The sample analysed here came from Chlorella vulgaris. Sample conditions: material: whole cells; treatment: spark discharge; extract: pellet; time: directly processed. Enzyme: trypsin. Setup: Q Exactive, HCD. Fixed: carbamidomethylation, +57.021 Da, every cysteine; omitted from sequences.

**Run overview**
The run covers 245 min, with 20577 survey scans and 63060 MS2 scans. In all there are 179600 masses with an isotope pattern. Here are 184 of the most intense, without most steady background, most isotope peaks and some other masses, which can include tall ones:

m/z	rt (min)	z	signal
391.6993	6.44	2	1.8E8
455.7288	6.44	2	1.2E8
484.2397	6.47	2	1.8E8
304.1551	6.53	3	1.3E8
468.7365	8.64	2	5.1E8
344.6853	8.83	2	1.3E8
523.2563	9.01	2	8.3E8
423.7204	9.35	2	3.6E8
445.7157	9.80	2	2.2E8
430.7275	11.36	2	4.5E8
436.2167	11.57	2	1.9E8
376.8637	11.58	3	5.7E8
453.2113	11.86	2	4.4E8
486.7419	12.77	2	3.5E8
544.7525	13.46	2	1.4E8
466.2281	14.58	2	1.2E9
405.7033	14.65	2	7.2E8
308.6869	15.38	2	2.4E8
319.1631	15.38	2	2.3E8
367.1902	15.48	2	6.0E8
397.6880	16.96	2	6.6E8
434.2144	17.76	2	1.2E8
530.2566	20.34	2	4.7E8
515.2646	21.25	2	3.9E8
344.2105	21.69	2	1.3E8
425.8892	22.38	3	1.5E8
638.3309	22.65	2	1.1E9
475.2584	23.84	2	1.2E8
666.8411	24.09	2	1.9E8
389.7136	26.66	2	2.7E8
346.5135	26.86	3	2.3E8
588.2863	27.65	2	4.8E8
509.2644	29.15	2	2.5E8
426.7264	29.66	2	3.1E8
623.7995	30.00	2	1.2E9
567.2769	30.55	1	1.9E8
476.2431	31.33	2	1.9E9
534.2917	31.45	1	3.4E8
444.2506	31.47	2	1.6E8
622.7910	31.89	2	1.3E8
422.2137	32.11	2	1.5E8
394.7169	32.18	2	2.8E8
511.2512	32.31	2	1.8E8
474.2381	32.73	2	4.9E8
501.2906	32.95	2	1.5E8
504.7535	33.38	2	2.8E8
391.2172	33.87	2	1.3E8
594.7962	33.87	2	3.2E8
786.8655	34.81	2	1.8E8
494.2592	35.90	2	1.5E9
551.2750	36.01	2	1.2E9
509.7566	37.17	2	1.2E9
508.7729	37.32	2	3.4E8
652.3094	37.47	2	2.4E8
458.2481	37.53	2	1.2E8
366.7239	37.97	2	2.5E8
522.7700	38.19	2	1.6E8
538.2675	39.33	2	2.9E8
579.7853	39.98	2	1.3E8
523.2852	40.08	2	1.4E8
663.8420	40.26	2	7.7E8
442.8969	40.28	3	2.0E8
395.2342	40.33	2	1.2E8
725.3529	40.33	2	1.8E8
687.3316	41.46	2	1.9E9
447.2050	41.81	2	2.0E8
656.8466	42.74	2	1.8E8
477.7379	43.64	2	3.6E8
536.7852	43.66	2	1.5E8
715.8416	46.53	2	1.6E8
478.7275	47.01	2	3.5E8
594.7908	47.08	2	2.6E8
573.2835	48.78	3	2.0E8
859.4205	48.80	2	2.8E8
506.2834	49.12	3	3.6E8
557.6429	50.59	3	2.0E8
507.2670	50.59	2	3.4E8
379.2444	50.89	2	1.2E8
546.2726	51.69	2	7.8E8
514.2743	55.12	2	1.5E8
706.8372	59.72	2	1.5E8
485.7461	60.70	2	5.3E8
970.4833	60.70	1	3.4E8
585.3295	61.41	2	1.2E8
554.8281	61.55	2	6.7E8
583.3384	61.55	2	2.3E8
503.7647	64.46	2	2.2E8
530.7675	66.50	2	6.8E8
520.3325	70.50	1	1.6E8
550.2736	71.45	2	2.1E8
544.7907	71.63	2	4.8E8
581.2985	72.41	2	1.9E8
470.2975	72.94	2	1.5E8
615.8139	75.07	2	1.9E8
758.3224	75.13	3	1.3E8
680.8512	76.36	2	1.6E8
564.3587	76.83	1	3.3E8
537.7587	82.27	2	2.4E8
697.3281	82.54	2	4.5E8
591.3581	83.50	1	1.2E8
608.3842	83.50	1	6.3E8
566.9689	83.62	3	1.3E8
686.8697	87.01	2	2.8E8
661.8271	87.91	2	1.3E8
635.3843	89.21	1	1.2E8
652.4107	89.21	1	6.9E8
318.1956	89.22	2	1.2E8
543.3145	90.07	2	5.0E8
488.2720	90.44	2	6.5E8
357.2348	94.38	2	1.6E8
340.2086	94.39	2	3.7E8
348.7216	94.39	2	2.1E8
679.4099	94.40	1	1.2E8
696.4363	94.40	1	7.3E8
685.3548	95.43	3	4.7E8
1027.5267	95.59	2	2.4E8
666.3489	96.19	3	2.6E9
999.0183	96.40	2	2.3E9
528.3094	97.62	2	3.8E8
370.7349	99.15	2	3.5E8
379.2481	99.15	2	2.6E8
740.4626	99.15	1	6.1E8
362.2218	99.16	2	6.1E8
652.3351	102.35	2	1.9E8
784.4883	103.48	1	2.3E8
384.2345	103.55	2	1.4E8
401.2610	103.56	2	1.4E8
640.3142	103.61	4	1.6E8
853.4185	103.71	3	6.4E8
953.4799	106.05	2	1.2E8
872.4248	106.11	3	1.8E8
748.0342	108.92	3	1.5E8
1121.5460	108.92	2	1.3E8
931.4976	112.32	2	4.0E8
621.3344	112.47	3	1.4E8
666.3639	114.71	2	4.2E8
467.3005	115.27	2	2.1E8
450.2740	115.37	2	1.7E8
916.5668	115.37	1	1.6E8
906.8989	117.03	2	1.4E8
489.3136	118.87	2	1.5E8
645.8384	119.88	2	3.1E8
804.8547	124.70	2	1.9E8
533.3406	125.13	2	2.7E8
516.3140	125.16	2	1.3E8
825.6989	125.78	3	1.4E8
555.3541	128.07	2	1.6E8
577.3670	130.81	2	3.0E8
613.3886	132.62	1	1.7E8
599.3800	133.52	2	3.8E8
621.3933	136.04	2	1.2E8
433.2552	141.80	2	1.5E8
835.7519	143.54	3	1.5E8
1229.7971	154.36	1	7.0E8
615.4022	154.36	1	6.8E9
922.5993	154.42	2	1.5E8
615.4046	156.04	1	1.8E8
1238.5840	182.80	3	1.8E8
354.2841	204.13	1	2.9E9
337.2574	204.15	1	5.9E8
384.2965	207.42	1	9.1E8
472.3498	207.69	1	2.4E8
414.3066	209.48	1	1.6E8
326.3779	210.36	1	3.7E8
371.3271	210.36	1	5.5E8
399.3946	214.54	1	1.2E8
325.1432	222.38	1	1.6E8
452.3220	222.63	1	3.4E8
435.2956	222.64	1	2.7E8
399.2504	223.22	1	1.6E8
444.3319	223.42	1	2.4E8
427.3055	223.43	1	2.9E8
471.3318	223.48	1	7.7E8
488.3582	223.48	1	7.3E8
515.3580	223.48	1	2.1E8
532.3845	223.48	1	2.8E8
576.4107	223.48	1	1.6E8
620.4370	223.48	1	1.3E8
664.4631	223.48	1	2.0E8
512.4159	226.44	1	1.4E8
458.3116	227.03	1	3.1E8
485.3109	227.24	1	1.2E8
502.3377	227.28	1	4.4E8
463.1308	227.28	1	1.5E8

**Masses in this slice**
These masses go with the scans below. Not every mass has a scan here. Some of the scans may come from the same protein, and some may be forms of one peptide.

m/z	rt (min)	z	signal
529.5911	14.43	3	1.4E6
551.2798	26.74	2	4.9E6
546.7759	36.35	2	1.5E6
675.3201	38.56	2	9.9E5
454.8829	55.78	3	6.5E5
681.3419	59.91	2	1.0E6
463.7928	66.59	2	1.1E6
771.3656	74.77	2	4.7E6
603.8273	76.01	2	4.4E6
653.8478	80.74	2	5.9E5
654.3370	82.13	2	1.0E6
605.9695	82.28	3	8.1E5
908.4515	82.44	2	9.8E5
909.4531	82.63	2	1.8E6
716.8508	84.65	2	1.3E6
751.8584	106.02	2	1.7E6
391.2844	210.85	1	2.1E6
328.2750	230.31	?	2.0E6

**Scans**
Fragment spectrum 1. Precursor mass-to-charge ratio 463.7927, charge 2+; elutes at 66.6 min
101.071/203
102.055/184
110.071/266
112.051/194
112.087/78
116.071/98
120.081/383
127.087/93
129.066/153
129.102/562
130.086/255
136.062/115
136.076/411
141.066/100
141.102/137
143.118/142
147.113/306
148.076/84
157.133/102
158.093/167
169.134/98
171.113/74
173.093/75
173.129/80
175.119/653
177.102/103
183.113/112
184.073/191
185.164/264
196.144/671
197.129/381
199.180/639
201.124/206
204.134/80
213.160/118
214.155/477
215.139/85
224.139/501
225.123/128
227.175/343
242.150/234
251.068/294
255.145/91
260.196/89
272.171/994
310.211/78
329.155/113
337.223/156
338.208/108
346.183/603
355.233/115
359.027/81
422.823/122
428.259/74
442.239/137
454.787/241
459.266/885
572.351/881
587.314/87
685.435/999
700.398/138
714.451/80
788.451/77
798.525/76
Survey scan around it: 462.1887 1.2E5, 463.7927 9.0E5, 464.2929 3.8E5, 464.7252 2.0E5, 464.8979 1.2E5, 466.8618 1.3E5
Match: QLIILGNR [firm, 98%]
Labelled peaks:
ion	m/z
a1	101.071
immonium R-17	112.087
internal LG-28	143.118
y1-17	158.093
internal LG	171.113
y1	175.119
internal LI-28	199.180
a2	214.155
b2-18	224.139
b2-17	225.123
internal LI	227.175
b2	242.150
y3-17	329.155
b3-18	337.223
b3-17	338.208
y3	346.183
b3	355.233
y4-17	442.239
precursor-18^2+	454.787
y4	459.266
y5	572.351
y6	685.435
y7	798.525

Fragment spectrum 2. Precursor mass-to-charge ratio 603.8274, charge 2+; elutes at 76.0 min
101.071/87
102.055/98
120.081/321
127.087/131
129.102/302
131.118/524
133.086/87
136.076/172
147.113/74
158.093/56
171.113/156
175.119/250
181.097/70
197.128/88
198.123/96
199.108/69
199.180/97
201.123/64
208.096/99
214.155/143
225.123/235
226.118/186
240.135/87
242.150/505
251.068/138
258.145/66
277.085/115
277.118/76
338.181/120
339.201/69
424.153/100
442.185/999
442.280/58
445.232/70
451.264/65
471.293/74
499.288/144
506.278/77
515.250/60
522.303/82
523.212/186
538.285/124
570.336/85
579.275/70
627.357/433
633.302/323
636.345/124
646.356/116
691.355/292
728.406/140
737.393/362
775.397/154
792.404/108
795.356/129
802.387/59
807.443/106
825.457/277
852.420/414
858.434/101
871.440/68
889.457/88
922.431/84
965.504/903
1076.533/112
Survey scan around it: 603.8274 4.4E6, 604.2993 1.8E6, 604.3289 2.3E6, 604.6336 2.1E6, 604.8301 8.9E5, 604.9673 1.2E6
Match: LQLDTNAIYR [firm, 99%]
Labelled peaks:
ion	m/z
immonium Q	101.071
immonium Y	136.076
y1-17	158.093
y1	175.119
a2	214.155
b2-17	225.123
b2	242.150
y2	338.181
y3	451.264
y4	522.303
y9-18^2+	538.285
y5	636.345
y6	737.393
y7	852.420
y8	965.504
y9-17	1076.533
Likely co-fragmented peptide: KEQIFEM[+15.9949]PTGGAAIM[+15.9949]R, 3+, precursor 604.30. Ions: b2 258.145, b4 499.288, y4 506.278, b5 646.356, y7 691.355, b6 775.397, y8 792.404, y9 889.457, b7 922.431

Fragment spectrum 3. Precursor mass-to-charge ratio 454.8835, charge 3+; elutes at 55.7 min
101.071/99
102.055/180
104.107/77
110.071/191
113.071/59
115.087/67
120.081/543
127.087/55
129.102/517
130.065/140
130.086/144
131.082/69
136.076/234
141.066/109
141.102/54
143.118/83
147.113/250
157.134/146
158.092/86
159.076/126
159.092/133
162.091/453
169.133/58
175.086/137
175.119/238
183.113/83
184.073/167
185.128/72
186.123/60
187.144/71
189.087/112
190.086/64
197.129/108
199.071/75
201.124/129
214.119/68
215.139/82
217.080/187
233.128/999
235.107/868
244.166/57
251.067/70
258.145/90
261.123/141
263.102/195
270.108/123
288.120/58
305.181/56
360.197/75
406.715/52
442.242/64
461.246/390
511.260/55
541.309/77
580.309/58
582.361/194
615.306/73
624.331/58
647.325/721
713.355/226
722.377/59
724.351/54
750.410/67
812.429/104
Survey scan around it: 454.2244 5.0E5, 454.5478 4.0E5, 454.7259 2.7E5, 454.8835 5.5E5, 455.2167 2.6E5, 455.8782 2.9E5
Match: DFASEVGDVHSAK with an M+1 precursor [firm, 99%]
Labelled peaks:
ion	m/z
immonium E	102.055
immonium H	110.071
immonium F	120.081
y1-18	129.102
y1-17	130.086
y1	147.113
y2-17	201.124
a2	235.107
b2	263.102
internal ASE-18	270.108
internal ASE	288.120
y3	305.181
y8^2+	406.715
y4	442.242
y5	541.309
y7	713.355
y8	812.429

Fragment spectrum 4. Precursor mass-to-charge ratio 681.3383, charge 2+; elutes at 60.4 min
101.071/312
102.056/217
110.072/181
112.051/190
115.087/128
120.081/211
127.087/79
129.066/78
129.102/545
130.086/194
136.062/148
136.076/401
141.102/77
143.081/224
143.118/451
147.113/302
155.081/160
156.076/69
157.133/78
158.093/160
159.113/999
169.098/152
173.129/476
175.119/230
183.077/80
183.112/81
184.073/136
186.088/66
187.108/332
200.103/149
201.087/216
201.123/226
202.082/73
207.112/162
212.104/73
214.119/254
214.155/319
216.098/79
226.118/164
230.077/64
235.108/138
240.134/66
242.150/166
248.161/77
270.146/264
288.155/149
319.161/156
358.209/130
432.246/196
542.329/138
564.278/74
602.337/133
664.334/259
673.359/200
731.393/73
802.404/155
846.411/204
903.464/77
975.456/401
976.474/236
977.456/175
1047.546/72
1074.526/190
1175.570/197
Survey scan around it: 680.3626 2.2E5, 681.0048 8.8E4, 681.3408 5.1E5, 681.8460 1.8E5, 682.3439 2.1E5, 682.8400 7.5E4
Match: SVTVEDEAVIGDK [good, 90%]
Labelled peaks:
ion	m/z
immonium E	102.056
y1-18	129.102
y1-17	130.086
y1	147.113
a2	159.113
b2-18	169.098
b2	187.108
b3-18	270.146
b3	288.155
y3	319.161
y4	432.246
y7	731.393
y8	846.411
y9	975.456
y10	1074.526
y11	1175.570

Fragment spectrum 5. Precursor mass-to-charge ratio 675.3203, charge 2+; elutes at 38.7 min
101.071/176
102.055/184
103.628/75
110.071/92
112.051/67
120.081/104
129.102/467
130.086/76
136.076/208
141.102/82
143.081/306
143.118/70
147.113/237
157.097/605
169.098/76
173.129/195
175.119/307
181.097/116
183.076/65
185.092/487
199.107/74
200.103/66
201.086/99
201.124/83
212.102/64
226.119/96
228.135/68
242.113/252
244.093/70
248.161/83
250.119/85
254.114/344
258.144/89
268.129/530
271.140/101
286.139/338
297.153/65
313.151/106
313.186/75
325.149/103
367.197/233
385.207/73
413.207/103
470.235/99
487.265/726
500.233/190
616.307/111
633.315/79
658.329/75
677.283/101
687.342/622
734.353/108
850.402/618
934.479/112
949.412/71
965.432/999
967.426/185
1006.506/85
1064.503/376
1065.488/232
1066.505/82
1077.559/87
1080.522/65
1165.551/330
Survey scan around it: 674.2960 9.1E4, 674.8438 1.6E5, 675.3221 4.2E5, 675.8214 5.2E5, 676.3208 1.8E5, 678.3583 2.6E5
Match: SPTVDYAEPSQR [firm, 99%]
Labelled peaks:
ion	m/z
immonium Q	101.071
immonium E	102.055
immonium Y	136.076
a2	157.097
internal TV-28	173.129
y1	175.119
internal PT-18	181.097
internal AE-18	183.076
b2	185.092
internal PT	199.107
internal AE	201.086
internal TV	201.124
a3	258.144
b3-18	268.129
b3	286.139
internal PSQ	313.151
b4-18	367.197
b4	385.207
y4-17	470.235
y4	487.265
b5	500.233
y5	616.307
y6	687.342
y7	850.402
y8	965.432
y9	1064.503
y10	1165.551

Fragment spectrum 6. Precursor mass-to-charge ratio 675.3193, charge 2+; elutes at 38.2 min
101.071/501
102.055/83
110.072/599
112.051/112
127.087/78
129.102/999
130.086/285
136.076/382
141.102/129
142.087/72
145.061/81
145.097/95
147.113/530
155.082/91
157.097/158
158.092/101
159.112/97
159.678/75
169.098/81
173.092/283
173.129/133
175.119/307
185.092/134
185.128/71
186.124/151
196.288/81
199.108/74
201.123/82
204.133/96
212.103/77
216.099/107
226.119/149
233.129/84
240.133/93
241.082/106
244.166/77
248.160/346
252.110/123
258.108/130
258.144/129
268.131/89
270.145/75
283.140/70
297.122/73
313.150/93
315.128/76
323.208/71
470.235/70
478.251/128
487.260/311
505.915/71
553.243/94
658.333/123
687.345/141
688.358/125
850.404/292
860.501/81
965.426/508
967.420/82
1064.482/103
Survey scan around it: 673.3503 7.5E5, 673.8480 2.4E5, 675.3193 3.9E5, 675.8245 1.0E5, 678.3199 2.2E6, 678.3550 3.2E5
The same precursor as scan 5. The peaks in common include that scan's b2, y1, y4, y6, y7, y8 and y9.
Match: SPTVDYAEPSQR [firm, 99%]
Labelled peaks:
ion	m/z
immonium Q	101.071
immonium E	102.055
immonium Y	136.076
a2	157.097
y1-17	158.092
y1	175.119
b2	185.092
a3	258.144
b3-18	268.131
internal PSQ	313.150
y4-17	470.235
y4	487.260
y6	687.345
y7	850.404
y8	965.426
y9	1064.482

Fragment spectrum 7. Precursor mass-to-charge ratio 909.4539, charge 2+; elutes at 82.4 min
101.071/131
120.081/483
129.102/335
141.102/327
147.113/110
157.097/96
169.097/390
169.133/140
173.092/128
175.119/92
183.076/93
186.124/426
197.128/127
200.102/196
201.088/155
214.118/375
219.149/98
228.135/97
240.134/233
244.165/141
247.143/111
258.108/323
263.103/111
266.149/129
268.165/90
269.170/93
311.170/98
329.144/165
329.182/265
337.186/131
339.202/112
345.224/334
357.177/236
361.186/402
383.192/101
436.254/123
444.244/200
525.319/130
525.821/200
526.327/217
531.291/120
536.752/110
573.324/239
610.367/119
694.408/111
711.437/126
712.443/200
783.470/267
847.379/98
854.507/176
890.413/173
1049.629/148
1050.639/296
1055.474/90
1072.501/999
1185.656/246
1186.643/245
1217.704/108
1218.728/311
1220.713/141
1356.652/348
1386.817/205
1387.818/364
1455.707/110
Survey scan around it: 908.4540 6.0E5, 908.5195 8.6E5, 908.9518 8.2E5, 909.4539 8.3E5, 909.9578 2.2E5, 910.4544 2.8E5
Match: NVFVGNLPQGSNEDGLR with an M+2 precursor [good, 90%]
Labelled peaks:
ion	m/z
immonium Q	101.071
immonium F	120.081
y1	175.119
a2	186.124
b2	214.118
internal LPQ	339.202
y3	345.224
b3	361.186
y10^2+	536.752
y10-17	1055.474
y10	1072.501
b13	1356.652
y14	1455.707

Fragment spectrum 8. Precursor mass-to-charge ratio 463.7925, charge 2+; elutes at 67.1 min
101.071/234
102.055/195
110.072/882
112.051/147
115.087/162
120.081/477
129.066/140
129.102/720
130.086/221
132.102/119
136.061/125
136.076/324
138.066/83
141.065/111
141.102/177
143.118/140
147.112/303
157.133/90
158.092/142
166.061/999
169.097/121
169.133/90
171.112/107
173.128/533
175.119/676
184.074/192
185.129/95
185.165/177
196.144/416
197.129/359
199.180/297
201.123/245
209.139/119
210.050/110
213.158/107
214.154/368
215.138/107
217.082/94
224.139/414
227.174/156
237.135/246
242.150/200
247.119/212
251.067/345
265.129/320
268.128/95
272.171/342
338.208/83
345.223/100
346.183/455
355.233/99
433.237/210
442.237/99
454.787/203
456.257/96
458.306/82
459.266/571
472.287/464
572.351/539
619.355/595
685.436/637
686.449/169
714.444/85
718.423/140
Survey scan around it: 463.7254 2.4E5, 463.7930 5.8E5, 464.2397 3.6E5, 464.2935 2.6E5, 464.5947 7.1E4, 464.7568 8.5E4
Same precursor as scan 1. Shared peaks include scan 1's b2, b3, y1, y3, y4, y5 and y6.
Match: QLIILGNR [good, 85%] / none of these [speculative, 15%]
Labelled peaks:
ion	m/z
a1	101.071
y1-17	158.092
y1	175.119
a2	214.154
b2-18	224.139
b2	242.150
b3-17	338.208
y3	346.183
b3	355.233
y4-17	442.237
precursor-18^2+	454.787
y4	459.266
y5	572.351
y6	685.436

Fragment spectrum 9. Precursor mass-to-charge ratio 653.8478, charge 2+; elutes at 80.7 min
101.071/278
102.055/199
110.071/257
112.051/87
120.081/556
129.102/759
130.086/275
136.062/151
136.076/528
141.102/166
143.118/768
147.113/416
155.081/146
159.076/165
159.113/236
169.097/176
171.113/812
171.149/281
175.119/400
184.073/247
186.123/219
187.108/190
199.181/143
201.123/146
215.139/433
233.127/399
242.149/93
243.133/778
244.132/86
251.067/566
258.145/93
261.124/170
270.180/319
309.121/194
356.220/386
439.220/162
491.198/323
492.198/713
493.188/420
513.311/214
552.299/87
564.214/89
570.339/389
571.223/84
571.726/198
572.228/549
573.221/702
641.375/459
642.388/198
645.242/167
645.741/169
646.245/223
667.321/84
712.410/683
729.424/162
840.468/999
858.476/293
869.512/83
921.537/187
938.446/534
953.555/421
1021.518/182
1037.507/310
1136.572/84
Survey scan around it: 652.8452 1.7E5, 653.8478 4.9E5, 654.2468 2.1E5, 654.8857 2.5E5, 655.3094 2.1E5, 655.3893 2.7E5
Match: AVVVGDVDLYEK [firm, 99%]
Labelled peaks:
ion	m/z
immonium E	102.055
y1-18	129.102
y1-17	130.086
immonium Y	136.076
a2	143.118
y1	147.113
b2	171.113
y2-18	258.145
b3	270.180
y3	439.220
y4	552.299
y5	667.321
y8	938.446
y9	1037.507
y10	1136.572

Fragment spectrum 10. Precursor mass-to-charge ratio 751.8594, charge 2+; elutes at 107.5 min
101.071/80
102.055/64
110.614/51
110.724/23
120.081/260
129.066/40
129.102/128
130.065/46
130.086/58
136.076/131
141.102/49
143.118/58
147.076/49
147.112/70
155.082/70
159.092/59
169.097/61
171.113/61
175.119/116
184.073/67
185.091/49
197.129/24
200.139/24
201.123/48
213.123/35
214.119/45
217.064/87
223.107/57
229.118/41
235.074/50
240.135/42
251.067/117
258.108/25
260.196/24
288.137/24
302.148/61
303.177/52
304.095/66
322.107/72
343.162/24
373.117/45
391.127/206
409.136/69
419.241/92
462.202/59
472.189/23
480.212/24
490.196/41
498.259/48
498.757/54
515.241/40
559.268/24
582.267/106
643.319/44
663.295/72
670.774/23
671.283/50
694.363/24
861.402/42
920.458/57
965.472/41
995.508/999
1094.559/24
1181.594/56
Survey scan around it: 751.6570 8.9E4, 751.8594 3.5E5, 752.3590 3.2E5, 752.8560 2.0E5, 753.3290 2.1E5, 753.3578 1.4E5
Match: SSM[+15.9949]SVPGFFQPFR [firm, 98%]
Labelled peaks:
ion	m/z
immonium Q	101.071
immonium F	120.081
a2	147.076
internal PG	155.082
y1	175.119
internal VP	197.129
internal SM[+15.9949]-18	217.064
internal SM[+15.9949]	235.074
b3-64	258.108
internal PGF	302.148
b3-18	304.095
b3	322.107
b4-18	391.127
b4	409.136
y3	419.241
b5-18	490.196
y8^2+	498.259
y8^2+ iso1	498.757
y5	694.363
y8	995.508
y9	1094.559
y10	1181.594

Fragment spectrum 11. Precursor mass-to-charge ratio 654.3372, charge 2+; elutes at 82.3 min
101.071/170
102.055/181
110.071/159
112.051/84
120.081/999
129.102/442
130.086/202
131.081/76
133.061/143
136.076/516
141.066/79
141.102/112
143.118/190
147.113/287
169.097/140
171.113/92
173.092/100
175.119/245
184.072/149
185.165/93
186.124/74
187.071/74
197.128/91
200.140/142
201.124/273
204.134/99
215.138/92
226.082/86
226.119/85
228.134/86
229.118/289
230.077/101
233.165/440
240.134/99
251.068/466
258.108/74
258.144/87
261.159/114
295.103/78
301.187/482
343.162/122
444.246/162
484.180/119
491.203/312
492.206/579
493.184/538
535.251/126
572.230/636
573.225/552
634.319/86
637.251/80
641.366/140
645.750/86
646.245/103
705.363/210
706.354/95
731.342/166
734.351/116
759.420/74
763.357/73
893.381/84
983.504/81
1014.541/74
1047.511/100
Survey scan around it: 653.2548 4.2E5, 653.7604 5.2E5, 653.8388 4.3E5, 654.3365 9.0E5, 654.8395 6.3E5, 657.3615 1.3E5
Match: FLDNLAVSM[+15.9949]PGK [firm, 99%]
Labelled peaks:
ion	m/z
immonium F	120.081
y1-18	129.102
y1-17	130.086
y1	147.113
y2-18	186.124
y2	204.134
a2	233.165
internal AVS-18	240.134
internal AVS	258.144
b2	261.159
y3	301.187
internal LDN	343.162
y5	535.251
y6	634.319
y7	705.363
y10	1047.511

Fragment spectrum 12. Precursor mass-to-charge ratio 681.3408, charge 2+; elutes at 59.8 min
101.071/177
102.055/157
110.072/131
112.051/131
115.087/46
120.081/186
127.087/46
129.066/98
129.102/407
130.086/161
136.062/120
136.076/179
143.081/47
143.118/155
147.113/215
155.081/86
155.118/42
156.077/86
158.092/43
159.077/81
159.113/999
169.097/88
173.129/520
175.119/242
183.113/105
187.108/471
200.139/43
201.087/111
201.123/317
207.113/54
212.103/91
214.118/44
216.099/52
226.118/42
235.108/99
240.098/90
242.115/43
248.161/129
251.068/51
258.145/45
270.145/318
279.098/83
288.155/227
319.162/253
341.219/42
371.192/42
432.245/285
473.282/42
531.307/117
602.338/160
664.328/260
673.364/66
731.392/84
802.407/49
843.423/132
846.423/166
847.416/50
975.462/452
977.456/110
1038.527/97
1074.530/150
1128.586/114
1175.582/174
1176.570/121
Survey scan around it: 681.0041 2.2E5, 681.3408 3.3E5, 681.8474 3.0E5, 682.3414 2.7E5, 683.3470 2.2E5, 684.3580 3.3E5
The same precursor as scan 4. The peaks in common include scan 4's y1, y3, y4, y7, y8, y9, y10 and y11.
Match: SVTVEDEAVIGDK [firm, 99%]
Labelled peaks:
ion	m/z
immonium E	102.055
y1-18	129.102
y1-17	130.086
y1	147.113
a2	159.113
b2-18	169.097
internal VT-28	173.129
internal VT-18	183.113
b2	187.108
internal EA	201.087
internal VT	201.123
b3-18	270.145
b3	288.155
y3	319.162
internal AVIG	341.219
y4	432.245
y7	731.392
y8	846.423
y9	975.462
y10	1074.530
y11	1175.582

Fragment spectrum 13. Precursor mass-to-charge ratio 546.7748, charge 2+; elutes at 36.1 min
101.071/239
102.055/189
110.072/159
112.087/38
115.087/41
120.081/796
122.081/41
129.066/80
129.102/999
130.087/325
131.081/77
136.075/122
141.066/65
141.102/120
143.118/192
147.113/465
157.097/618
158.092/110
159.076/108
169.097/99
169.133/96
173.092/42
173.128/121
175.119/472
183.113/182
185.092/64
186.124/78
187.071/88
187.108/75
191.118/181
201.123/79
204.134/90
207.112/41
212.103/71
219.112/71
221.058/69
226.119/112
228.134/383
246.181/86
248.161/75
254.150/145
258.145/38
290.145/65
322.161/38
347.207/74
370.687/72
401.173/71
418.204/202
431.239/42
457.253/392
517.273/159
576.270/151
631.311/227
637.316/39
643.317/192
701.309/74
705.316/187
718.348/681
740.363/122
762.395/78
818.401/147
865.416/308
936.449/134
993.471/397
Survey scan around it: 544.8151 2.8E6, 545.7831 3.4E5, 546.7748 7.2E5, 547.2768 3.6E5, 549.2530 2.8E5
Match: VGAFSNVQDR [firm, 99%]
Labelled peaks:
ion	m/z
immonium Q	101.071
immonium R-17	112.087
immonium F	120.081
internal GA	129.066
a2	129.102
b2	157.097
y1-17	158.092
y1	175.119
internal AF-28	191.118
internal AF	219.112
b3	228.134
y2	290.145
y3-17	401.173
y3	418.204
y4	517.273
y5	631.311
y6	718.348
y7	865.416
y8	936.449
y9	993.471

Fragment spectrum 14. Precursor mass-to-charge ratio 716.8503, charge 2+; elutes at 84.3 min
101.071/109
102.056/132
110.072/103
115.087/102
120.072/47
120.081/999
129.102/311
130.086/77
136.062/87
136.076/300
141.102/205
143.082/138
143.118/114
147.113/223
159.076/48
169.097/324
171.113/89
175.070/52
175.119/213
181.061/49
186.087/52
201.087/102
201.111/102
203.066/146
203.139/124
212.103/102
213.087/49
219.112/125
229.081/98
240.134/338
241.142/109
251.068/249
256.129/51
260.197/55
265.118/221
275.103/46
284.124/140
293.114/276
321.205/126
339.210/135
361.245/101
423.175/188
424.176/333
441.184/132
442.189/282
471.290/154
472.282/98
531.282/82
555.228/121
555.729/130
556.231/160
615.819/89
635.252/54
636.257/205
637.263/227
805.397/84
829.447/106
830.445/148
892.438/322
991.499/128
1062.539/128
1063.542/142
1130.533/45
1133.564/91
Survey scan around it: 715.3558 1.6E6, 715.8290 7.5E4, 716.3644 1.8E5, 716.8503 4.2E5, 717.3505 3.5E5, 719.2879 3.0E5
Match: SDPAAVSWEETLK [firm, 99%]
Labelled peaks:
ion	m/z
immonium E	102.056
y1-18	129.102
y1-17	130.086
y1	147.113
a2	175.070
b2	203.066
internal PAA	240.134
y2	260.197
internal DPA	284.124
y3	361.245
b5-18	424.176
b5	442.189
y4-18	472.282
y11^2+	615.819
y6	805.397
y7	892.438
y8	991.499
y9	1062.539
y9 iso1	1063.542
y10	1133.564

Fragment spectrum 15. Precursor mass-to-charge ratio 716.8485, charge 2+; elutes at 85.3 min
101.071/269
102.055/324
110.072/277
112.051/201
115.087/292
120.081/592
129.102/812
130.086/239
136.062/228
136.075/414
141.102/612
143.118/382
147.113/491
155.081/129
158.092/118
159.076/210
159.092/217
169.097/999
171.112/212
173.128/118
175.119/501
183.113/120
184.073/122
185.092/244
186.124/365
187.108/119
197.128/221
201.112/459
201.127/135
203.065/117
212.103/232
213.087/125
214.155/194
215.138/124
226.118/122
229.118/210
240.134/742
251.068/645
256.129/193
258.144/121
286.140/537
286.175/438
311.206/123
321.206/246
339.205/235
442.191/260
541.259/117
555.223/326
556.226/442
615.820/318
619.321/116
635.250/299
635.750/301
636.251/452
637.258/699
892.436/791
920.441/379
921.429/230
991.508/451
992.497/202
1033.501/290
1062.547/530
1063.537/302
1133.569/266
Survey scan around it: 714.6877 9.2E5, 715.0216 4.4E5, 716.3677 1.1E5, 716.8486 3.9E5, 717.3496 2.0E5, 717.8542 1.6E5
The same precursor as scan 14. Shared peaks include scan 14's b2, b5, y1, y7, y8, y9, y10 and y11^2+.
Match: SDPAAVSWEETLK [firm, 99%]
Labelled peaks:
ion	m/z
immonium E	102.055
y1-18	129.102
y1-17	130.086
y1	147.113
immonium W	159.092
b2	203.065
b5	442.191
b6	541.259
y11^2+	615.820
y5	619.321
y7	892.436
y8	991.508
y9	1062.547
y10	1133.569

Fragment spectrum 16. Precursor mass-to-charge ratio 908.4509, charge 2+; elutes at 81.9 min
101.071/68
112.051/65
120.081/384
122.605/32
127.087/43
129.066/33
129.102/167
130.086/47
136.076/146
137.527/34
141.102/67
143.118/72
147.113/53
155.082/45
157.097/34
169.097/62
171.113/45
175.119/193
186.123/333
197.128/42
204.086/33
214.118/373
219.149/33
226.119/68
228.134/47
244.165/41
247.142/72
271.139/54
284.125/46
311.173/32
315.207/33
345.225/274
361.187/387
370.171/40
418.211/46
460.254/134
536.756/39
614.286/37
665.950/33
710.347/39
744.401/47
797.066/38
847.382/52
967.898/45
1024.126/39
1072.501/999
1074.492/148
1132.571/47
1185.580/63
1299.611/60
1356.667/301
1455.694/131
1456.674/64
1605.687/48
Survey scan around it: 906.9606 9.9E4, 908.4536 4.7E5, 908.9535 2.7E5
Match: NVFVGNLPQGSNEDGLR [firm, 99%]
Labelled peaks:
ion	m/z
immonium Q	101.071
immonium F	120.081
internal VG-28	129.102
internal GL-28	143.118
internal VG	157.097
internal GL	171.113
y1	175.119
a2	186.123
b2	214.118
internal VF-28	219.149
internal PQ	226.119
internal NL	228.134
internal VF	247.142
internal VGN	271.139
y3	345.225
b3	361.187
internal PQGS	370.171
b4	460.254
y10^2+	536.756
b6-17	614.286
b7	744.401
y8	847.382
y10	1072.501
y11	1185.580
y12	1299.611
b13	1356.667
y14	1455.694

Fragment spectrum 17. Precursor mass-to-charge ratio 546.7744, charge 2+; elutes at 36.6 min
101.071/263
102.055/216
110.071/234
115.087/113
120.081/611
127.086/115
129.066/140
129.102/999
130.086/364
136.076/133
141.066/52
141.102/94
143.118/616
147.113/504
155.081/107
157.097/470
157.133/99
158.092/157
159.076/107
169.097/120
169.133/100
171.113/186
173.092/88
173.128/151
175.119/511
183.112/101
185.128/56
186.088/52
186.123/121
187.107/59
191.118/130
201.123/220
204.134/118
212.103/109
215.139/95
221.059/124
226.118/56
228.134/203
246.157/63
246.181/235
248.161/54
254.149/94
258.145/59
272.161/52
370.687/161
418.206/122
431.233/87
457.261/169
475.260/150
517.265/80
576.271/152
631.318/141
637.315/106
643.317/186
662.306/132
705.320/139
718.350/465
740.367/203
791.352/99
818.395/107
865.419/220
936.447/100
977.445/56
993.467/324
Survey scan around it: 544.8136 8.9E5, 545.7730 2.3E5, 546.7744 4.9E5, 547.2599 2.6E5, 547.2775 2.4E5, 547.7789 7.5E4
Same precursor as scan 13. Recurring here: scan 13's y1, y3, y4, y5, y6, y7, y8 and y9.
Match: VGAFSNVQDR [firm, 99%]
Labelled peaks:
ion	m/z
immonium Q	101.071
immonium F	120.081
a2	129.102
b2	157.097
y1-17	158.092
y1	175.119
b3	228.134
y3	418.206
y4	517.265
b6	576.271
y5	631.318
y6	718.350
y7	865.419
y8	936.447
y9	993.467

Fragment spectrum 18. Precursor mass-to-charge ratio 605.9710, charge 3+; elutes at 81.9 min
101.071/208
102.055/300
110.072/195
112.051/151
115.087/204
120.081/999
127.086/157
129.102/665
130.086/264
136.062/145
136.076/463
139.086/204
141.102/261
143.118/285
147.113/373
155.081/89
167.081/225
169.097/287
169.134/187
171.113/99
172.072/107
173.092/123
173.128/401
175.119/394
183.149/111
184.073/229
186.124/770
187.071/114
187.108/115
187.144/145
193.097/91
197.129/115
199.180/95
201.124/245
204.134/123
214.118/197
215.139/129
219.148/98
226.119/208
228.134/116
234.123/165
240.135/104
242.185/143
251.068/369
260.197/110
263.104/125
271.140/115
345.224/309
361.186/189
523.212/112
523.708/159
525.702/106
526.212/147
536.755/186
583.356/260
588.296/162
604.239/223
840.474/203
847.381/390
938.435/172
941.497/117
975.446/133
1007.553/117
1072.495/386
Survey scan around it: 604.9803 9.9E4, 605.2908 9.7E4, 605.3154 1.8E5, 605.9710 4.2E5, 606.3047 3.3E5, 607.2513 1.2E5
The same neutral mass as scan 16, in a different charge state and at about the same time. Shared peaks include that scan's b2, b3, y1, y3, y8, y10 and y10^2+.
Match: NVFVGNLPQGSNEDGLR [good, 90%]
Labelled peaks:
ion	m/z
immonium Q	101.071
immonium E	102.055
immonium F	120.081
y1	175.119
a2	186.124
b2	214.118
internal VGN	271.140
y3	345.224
b3	361.186
y10^2+	536.755
y8	847.381
y9	975.446
y10	1072.495

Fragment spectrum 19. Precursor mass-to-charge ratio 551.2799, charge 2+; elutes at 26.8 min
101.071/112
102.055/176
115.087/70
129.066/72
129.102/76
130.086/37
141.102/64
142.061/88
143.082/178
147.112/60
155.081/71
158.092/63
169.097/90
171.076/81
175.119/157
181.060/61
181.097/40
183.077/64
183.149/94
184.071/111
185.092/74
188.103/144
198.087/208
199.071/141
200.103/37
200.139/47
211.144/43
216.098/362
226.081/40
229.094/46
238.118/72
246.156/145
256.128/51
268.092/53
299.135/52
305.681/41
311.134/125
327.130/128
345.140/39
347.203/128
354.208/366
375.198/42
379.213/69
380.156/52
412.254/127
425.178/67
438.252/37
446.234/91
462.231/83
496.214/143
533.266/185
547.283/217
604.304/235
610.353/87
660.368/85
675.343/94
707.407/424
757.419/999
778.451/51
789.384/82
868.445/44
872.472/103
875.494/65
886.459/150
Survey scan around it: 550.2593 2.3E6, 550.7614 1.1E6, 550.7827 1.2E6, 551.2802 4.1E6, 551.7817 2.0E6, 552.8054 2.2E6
Match: NTEPLTAEAR [firm, 99%]
Labelled peaks:
ion	m/z
immonium E	102.055
y1-17	158.092
y1	175.119
internal PL-28	183.149
a2	188.103
b2-18	198.087
b2-17	199.071
internal PL	211.144
b2	216.098
y2	246.156
b3-18	327.130
b3	345.140
y3	375.198
y7^2+	379.213
y4	446.234
y5	547.283
y6	660.368
y7	757.419
y8-18	868.445
y8	886.459

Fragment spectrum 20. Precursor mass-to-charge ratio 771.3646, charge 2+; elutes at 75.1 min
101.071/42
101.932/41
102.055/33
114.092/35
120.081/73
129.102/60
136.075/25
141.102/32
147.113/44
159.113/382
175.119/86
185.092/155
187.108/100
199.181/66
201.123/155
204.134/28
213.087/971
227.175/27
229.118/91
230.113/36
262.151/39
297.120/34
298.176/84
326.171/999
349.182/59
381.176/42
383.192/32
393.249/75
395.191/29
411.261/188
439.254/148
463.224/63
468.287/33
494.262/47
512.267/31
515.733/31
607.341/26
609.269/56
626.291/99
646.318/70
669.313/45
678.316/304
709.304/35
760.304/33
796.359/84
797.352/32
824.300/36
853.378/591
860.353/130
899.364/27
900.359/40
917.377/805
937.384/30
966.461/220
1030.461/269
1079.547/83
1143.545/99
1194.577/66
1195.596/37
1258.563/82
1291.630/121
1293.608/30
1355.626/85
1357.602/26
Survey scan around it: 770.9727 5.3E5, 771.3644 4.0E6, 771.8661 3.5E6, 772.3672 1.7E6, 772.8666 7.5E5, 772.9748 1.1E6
Match: SVPDLIGSM[+15.9949]YNSSR [firm, 99%]
Labelled peaks:
ion	m/z
immonium Y	136.075
a2	159.113
y1	175.119
b2	187.108
y2	262.151
internal PDL	326.171
y3	349.182
b4-18	381.176
internal PDLI	439.254
y4	463.224
b5-18	494.262
b5	512.267
y9^2+	515.733
b6-18	607.341
y5	626.291
y12-64^2+	646.318
y12-18^2+	669.313
y12^2+	678.316
y7-64	796.359
y8-64	853.378
y7	860.353
y8-18	899.364
y8	917.377
y9-64	966.461
y9	1030.461
y10-64	1079.547
y10	1143.545
y11-64	1194.577
y11	1258.563
y12-64	1291.630
y12	1355.626

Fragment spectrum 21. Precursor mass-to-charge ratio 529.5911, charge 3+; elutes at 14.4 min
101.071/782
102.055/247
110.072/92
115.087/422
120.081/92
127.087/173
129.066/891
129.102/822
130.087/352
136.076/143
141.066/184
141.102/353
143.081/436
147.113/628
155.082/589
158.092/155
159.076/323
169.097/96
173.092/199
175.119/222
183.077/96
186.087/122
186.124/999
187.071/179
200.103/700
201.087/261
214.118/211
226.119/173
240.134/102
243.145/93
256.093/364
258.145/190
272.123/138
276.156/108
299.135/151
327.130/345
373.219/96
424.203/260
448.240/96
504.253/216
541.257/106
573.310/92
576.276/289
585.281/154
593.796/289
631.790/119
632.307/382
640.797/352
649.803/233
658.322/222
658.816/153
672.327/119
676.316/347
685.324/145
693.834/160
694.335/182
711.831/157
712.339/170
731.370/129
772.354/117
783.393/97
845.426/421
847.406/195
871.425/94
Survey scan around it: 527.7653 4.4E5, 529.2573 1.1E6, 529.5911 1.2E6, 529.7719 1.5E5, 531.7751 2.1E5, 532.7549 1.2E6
Match: AEAEAAARTGGGQANGR [tentative, 60%] / none of these [tentative, 40%]
Labelled peaks:
ion	m/z
immonium Q	101.071
immonium E	102.055
y1-17	158.092
a2	173.092
y1	175.119
b2-18	183.077
b2	201.087
b3	272.123
y6-17	585.281
y13^2+	593.796
y14-17^2+	649.803
y14^2+	658.322
y15-17^2+	685.324
y15^2+	693.834
y15^2+ iso1	694.335
b9	871.425

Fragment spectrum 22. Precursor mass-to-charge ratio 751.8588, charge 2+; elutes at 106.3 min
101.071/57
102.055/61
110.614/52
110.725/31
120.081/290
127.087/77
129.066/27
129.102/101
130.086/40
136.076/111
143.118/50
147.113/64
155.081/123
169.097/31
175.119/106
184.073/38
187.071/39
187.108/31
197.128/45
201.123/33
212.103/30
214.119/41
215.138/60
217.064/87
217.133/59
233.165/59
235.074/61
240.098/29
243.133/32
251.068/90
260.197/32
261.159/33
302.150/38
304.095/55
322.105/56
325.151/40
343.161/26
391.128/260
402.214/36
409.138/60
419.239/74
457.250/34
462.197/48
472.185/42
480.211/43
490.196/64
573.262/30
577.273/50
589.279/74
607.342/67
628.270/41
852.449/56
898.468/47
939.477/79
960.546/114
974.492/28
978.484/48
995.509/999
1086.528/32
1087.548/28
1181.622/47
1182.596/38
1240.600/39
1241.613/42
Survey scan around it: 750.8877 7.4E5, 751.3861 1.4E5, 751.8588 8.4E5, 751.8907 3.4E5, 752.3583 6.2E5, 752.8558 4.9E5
Same precursor as scan 10. The peaks in common include scan 10's b3, b4, y1, y3 and y8.
Match: SSM[+15.9949]SVPGFFQPFR [firm, 98%]
Labelled peaks:
ion	m/z
immonium Q	101.071
immonium F	120.081
internal PG-28	127.087
internal PG	155.081
internal SV-18	169.097
y1	175.119
internal SV	187.108
internal VP	197.128
internal SM[+15.9949]-18	217.064
internal SM[+15.9949]	235.074
internal PGF	302.150
b3-18	304.095
b3	322.105
b4-18	391.128
y3-17	402.214
b4	409.138
y3	419.239
b5-18	490.196
internal PGFFQ	577.273
y8-17	978.484
y8	995.509

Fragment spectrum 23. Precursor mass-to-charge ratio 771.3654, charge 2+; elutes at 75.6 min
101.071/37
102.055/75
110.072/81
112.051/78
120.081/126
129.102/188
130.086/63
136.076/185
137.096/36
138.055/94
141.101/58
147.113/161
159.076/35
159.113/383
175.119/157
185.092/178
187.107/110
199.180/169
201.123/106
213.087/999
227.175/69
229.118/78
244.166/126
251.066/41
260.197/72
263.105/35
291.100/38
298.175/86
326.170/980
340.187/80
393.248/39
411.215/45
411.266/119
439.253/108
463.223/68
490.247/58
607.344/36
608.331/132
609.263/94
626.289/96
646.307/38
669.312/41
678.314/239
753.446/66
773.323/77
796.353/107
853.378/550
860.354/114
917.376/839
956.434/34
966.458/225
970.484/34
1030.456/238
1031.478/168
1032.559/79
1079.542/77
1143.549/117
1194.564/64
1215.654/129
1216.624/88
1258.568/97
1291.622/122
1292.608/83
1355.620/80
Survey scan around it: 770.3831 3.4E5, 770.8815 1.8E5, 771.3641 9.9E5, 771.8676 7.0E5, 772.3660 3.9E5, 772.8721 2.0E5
The same precursor as scan 20. Shared peaks include that scan's y5, y7, y8, y9, y10, y11, y12 and y12^2+.
Match: SVPDLIGSM[+15.9949]YNSSR [firm, 99%]
Labelled peaks:
ion	m/z
immonium Y	136.076
a2	159.113
y1	175.119
b2	187.107
internal PDL	326.170
internal PDLI	439.253
y4	463.223
b6-18	607.344
y5-17	609.263
y5	626.289
y12-18^2+	669.312
y12^2+	678.314
y6	773.323
y7-64	796.353
y8-64	853.378
y7	860.354
y8	917.376
y9-64	966.458
y9	1030.456
y10-64	1079.542
y10	1143.549
y11-64	1194.564
y11	1258.568
y12-64	1291.622
y12	1355.620

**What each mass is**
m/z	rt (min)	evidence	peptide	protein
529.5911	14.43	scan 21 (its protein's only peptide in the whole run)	AEAEAAARTGGGQANGR (uncertain)	Uncharacterized protein (A0A9D4TK66), if the peptide is right (rests on one peptide)
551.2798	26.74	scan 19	NTEPLTAEAR	Patatin (A0A9D4TR06)
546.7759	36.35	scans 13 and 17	VGAFSNVQDR	Gamma carbonic anhydrase (A0A9D4TK96)
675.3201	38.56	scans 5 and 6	SPTVDYAEPSQR	RRM domain-containing protein (A0A9D4YWL2)
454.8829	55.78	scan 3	DFASEVGDVHSAK with an M+1 precursor	RRM domain-containing protein (A0A9D4YWL2)
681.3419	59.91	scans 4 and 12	SVTVEDEAVIGDK	Gamma carbonic anhydrase (A0A9D4TK96)
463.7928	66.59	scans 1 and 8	QLIILGNR	Gamma carbonic anhydrase (A0A9D4TK96)
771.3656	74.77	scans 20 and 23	SVPDLIGSM[+15.9949]YNSSR	Patatin (A0A9D4TR06)
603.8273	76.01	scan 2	LQLDTNAIYR	Patatin (A0A9D4TR06)
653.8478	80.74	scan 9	AVVVGDVDLYEK	Gamma carbonic anhydrase (A0A9D4TK96)
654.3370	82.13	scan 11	FLDNLAVSM[+15.9949]PGK	DUF1995 domain-containing protein (A0A9D4TNW6)
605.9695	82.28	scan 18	NVFVGNLPQGSNEDGLR	RRM domain-containing protein (A0A9D4YWL2)
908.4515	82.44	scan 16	NVFVGNLPQGSNEDGLR	RRM domain-containing protein (A0A9D4YWL2)
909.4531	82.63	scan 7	NVFVGNLPQGSNEDGLR with an M+2 precursor	RRM domain-containing protein (A0A9D4YWL2)
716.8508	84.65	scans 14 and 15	SDPAAVSWEETLK	Patatin (A0A9D4TR06)
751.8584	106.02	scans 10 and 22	SSM[+15.9949]SVPGFFQPFR	Patatin (A0A9D4TR06)
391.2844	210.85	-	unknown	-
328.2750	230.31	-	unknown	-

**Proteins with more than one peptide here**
- Scans 1, 4, 8, 9, 12, 13 and 17: 4 peptides of Gamma carbonic anhydrase (D9Q98_006477, A0A9D4TK96). These scans cover residues 56-63, 77-88, 106-115 and 148-160 of its 268 residues.
- Scans 2, 10, 14, 15, 19, 20, 22 and 23: 5 peptides of Patatin (D9Q98_003964, A0A9D4TR06). These scans cover residues 27-36, 134-146, 240-249, 319-331 and 411-424 of its 506 residues.
- Scans 3, 5, 6, 7, 16 and 18: 3 peptides of RRM domain-containing protein (D9Q98_005091, A0A9D4YWL2). These scans cover residues 39-51, 181-192 and 218-234 of its 473 residues.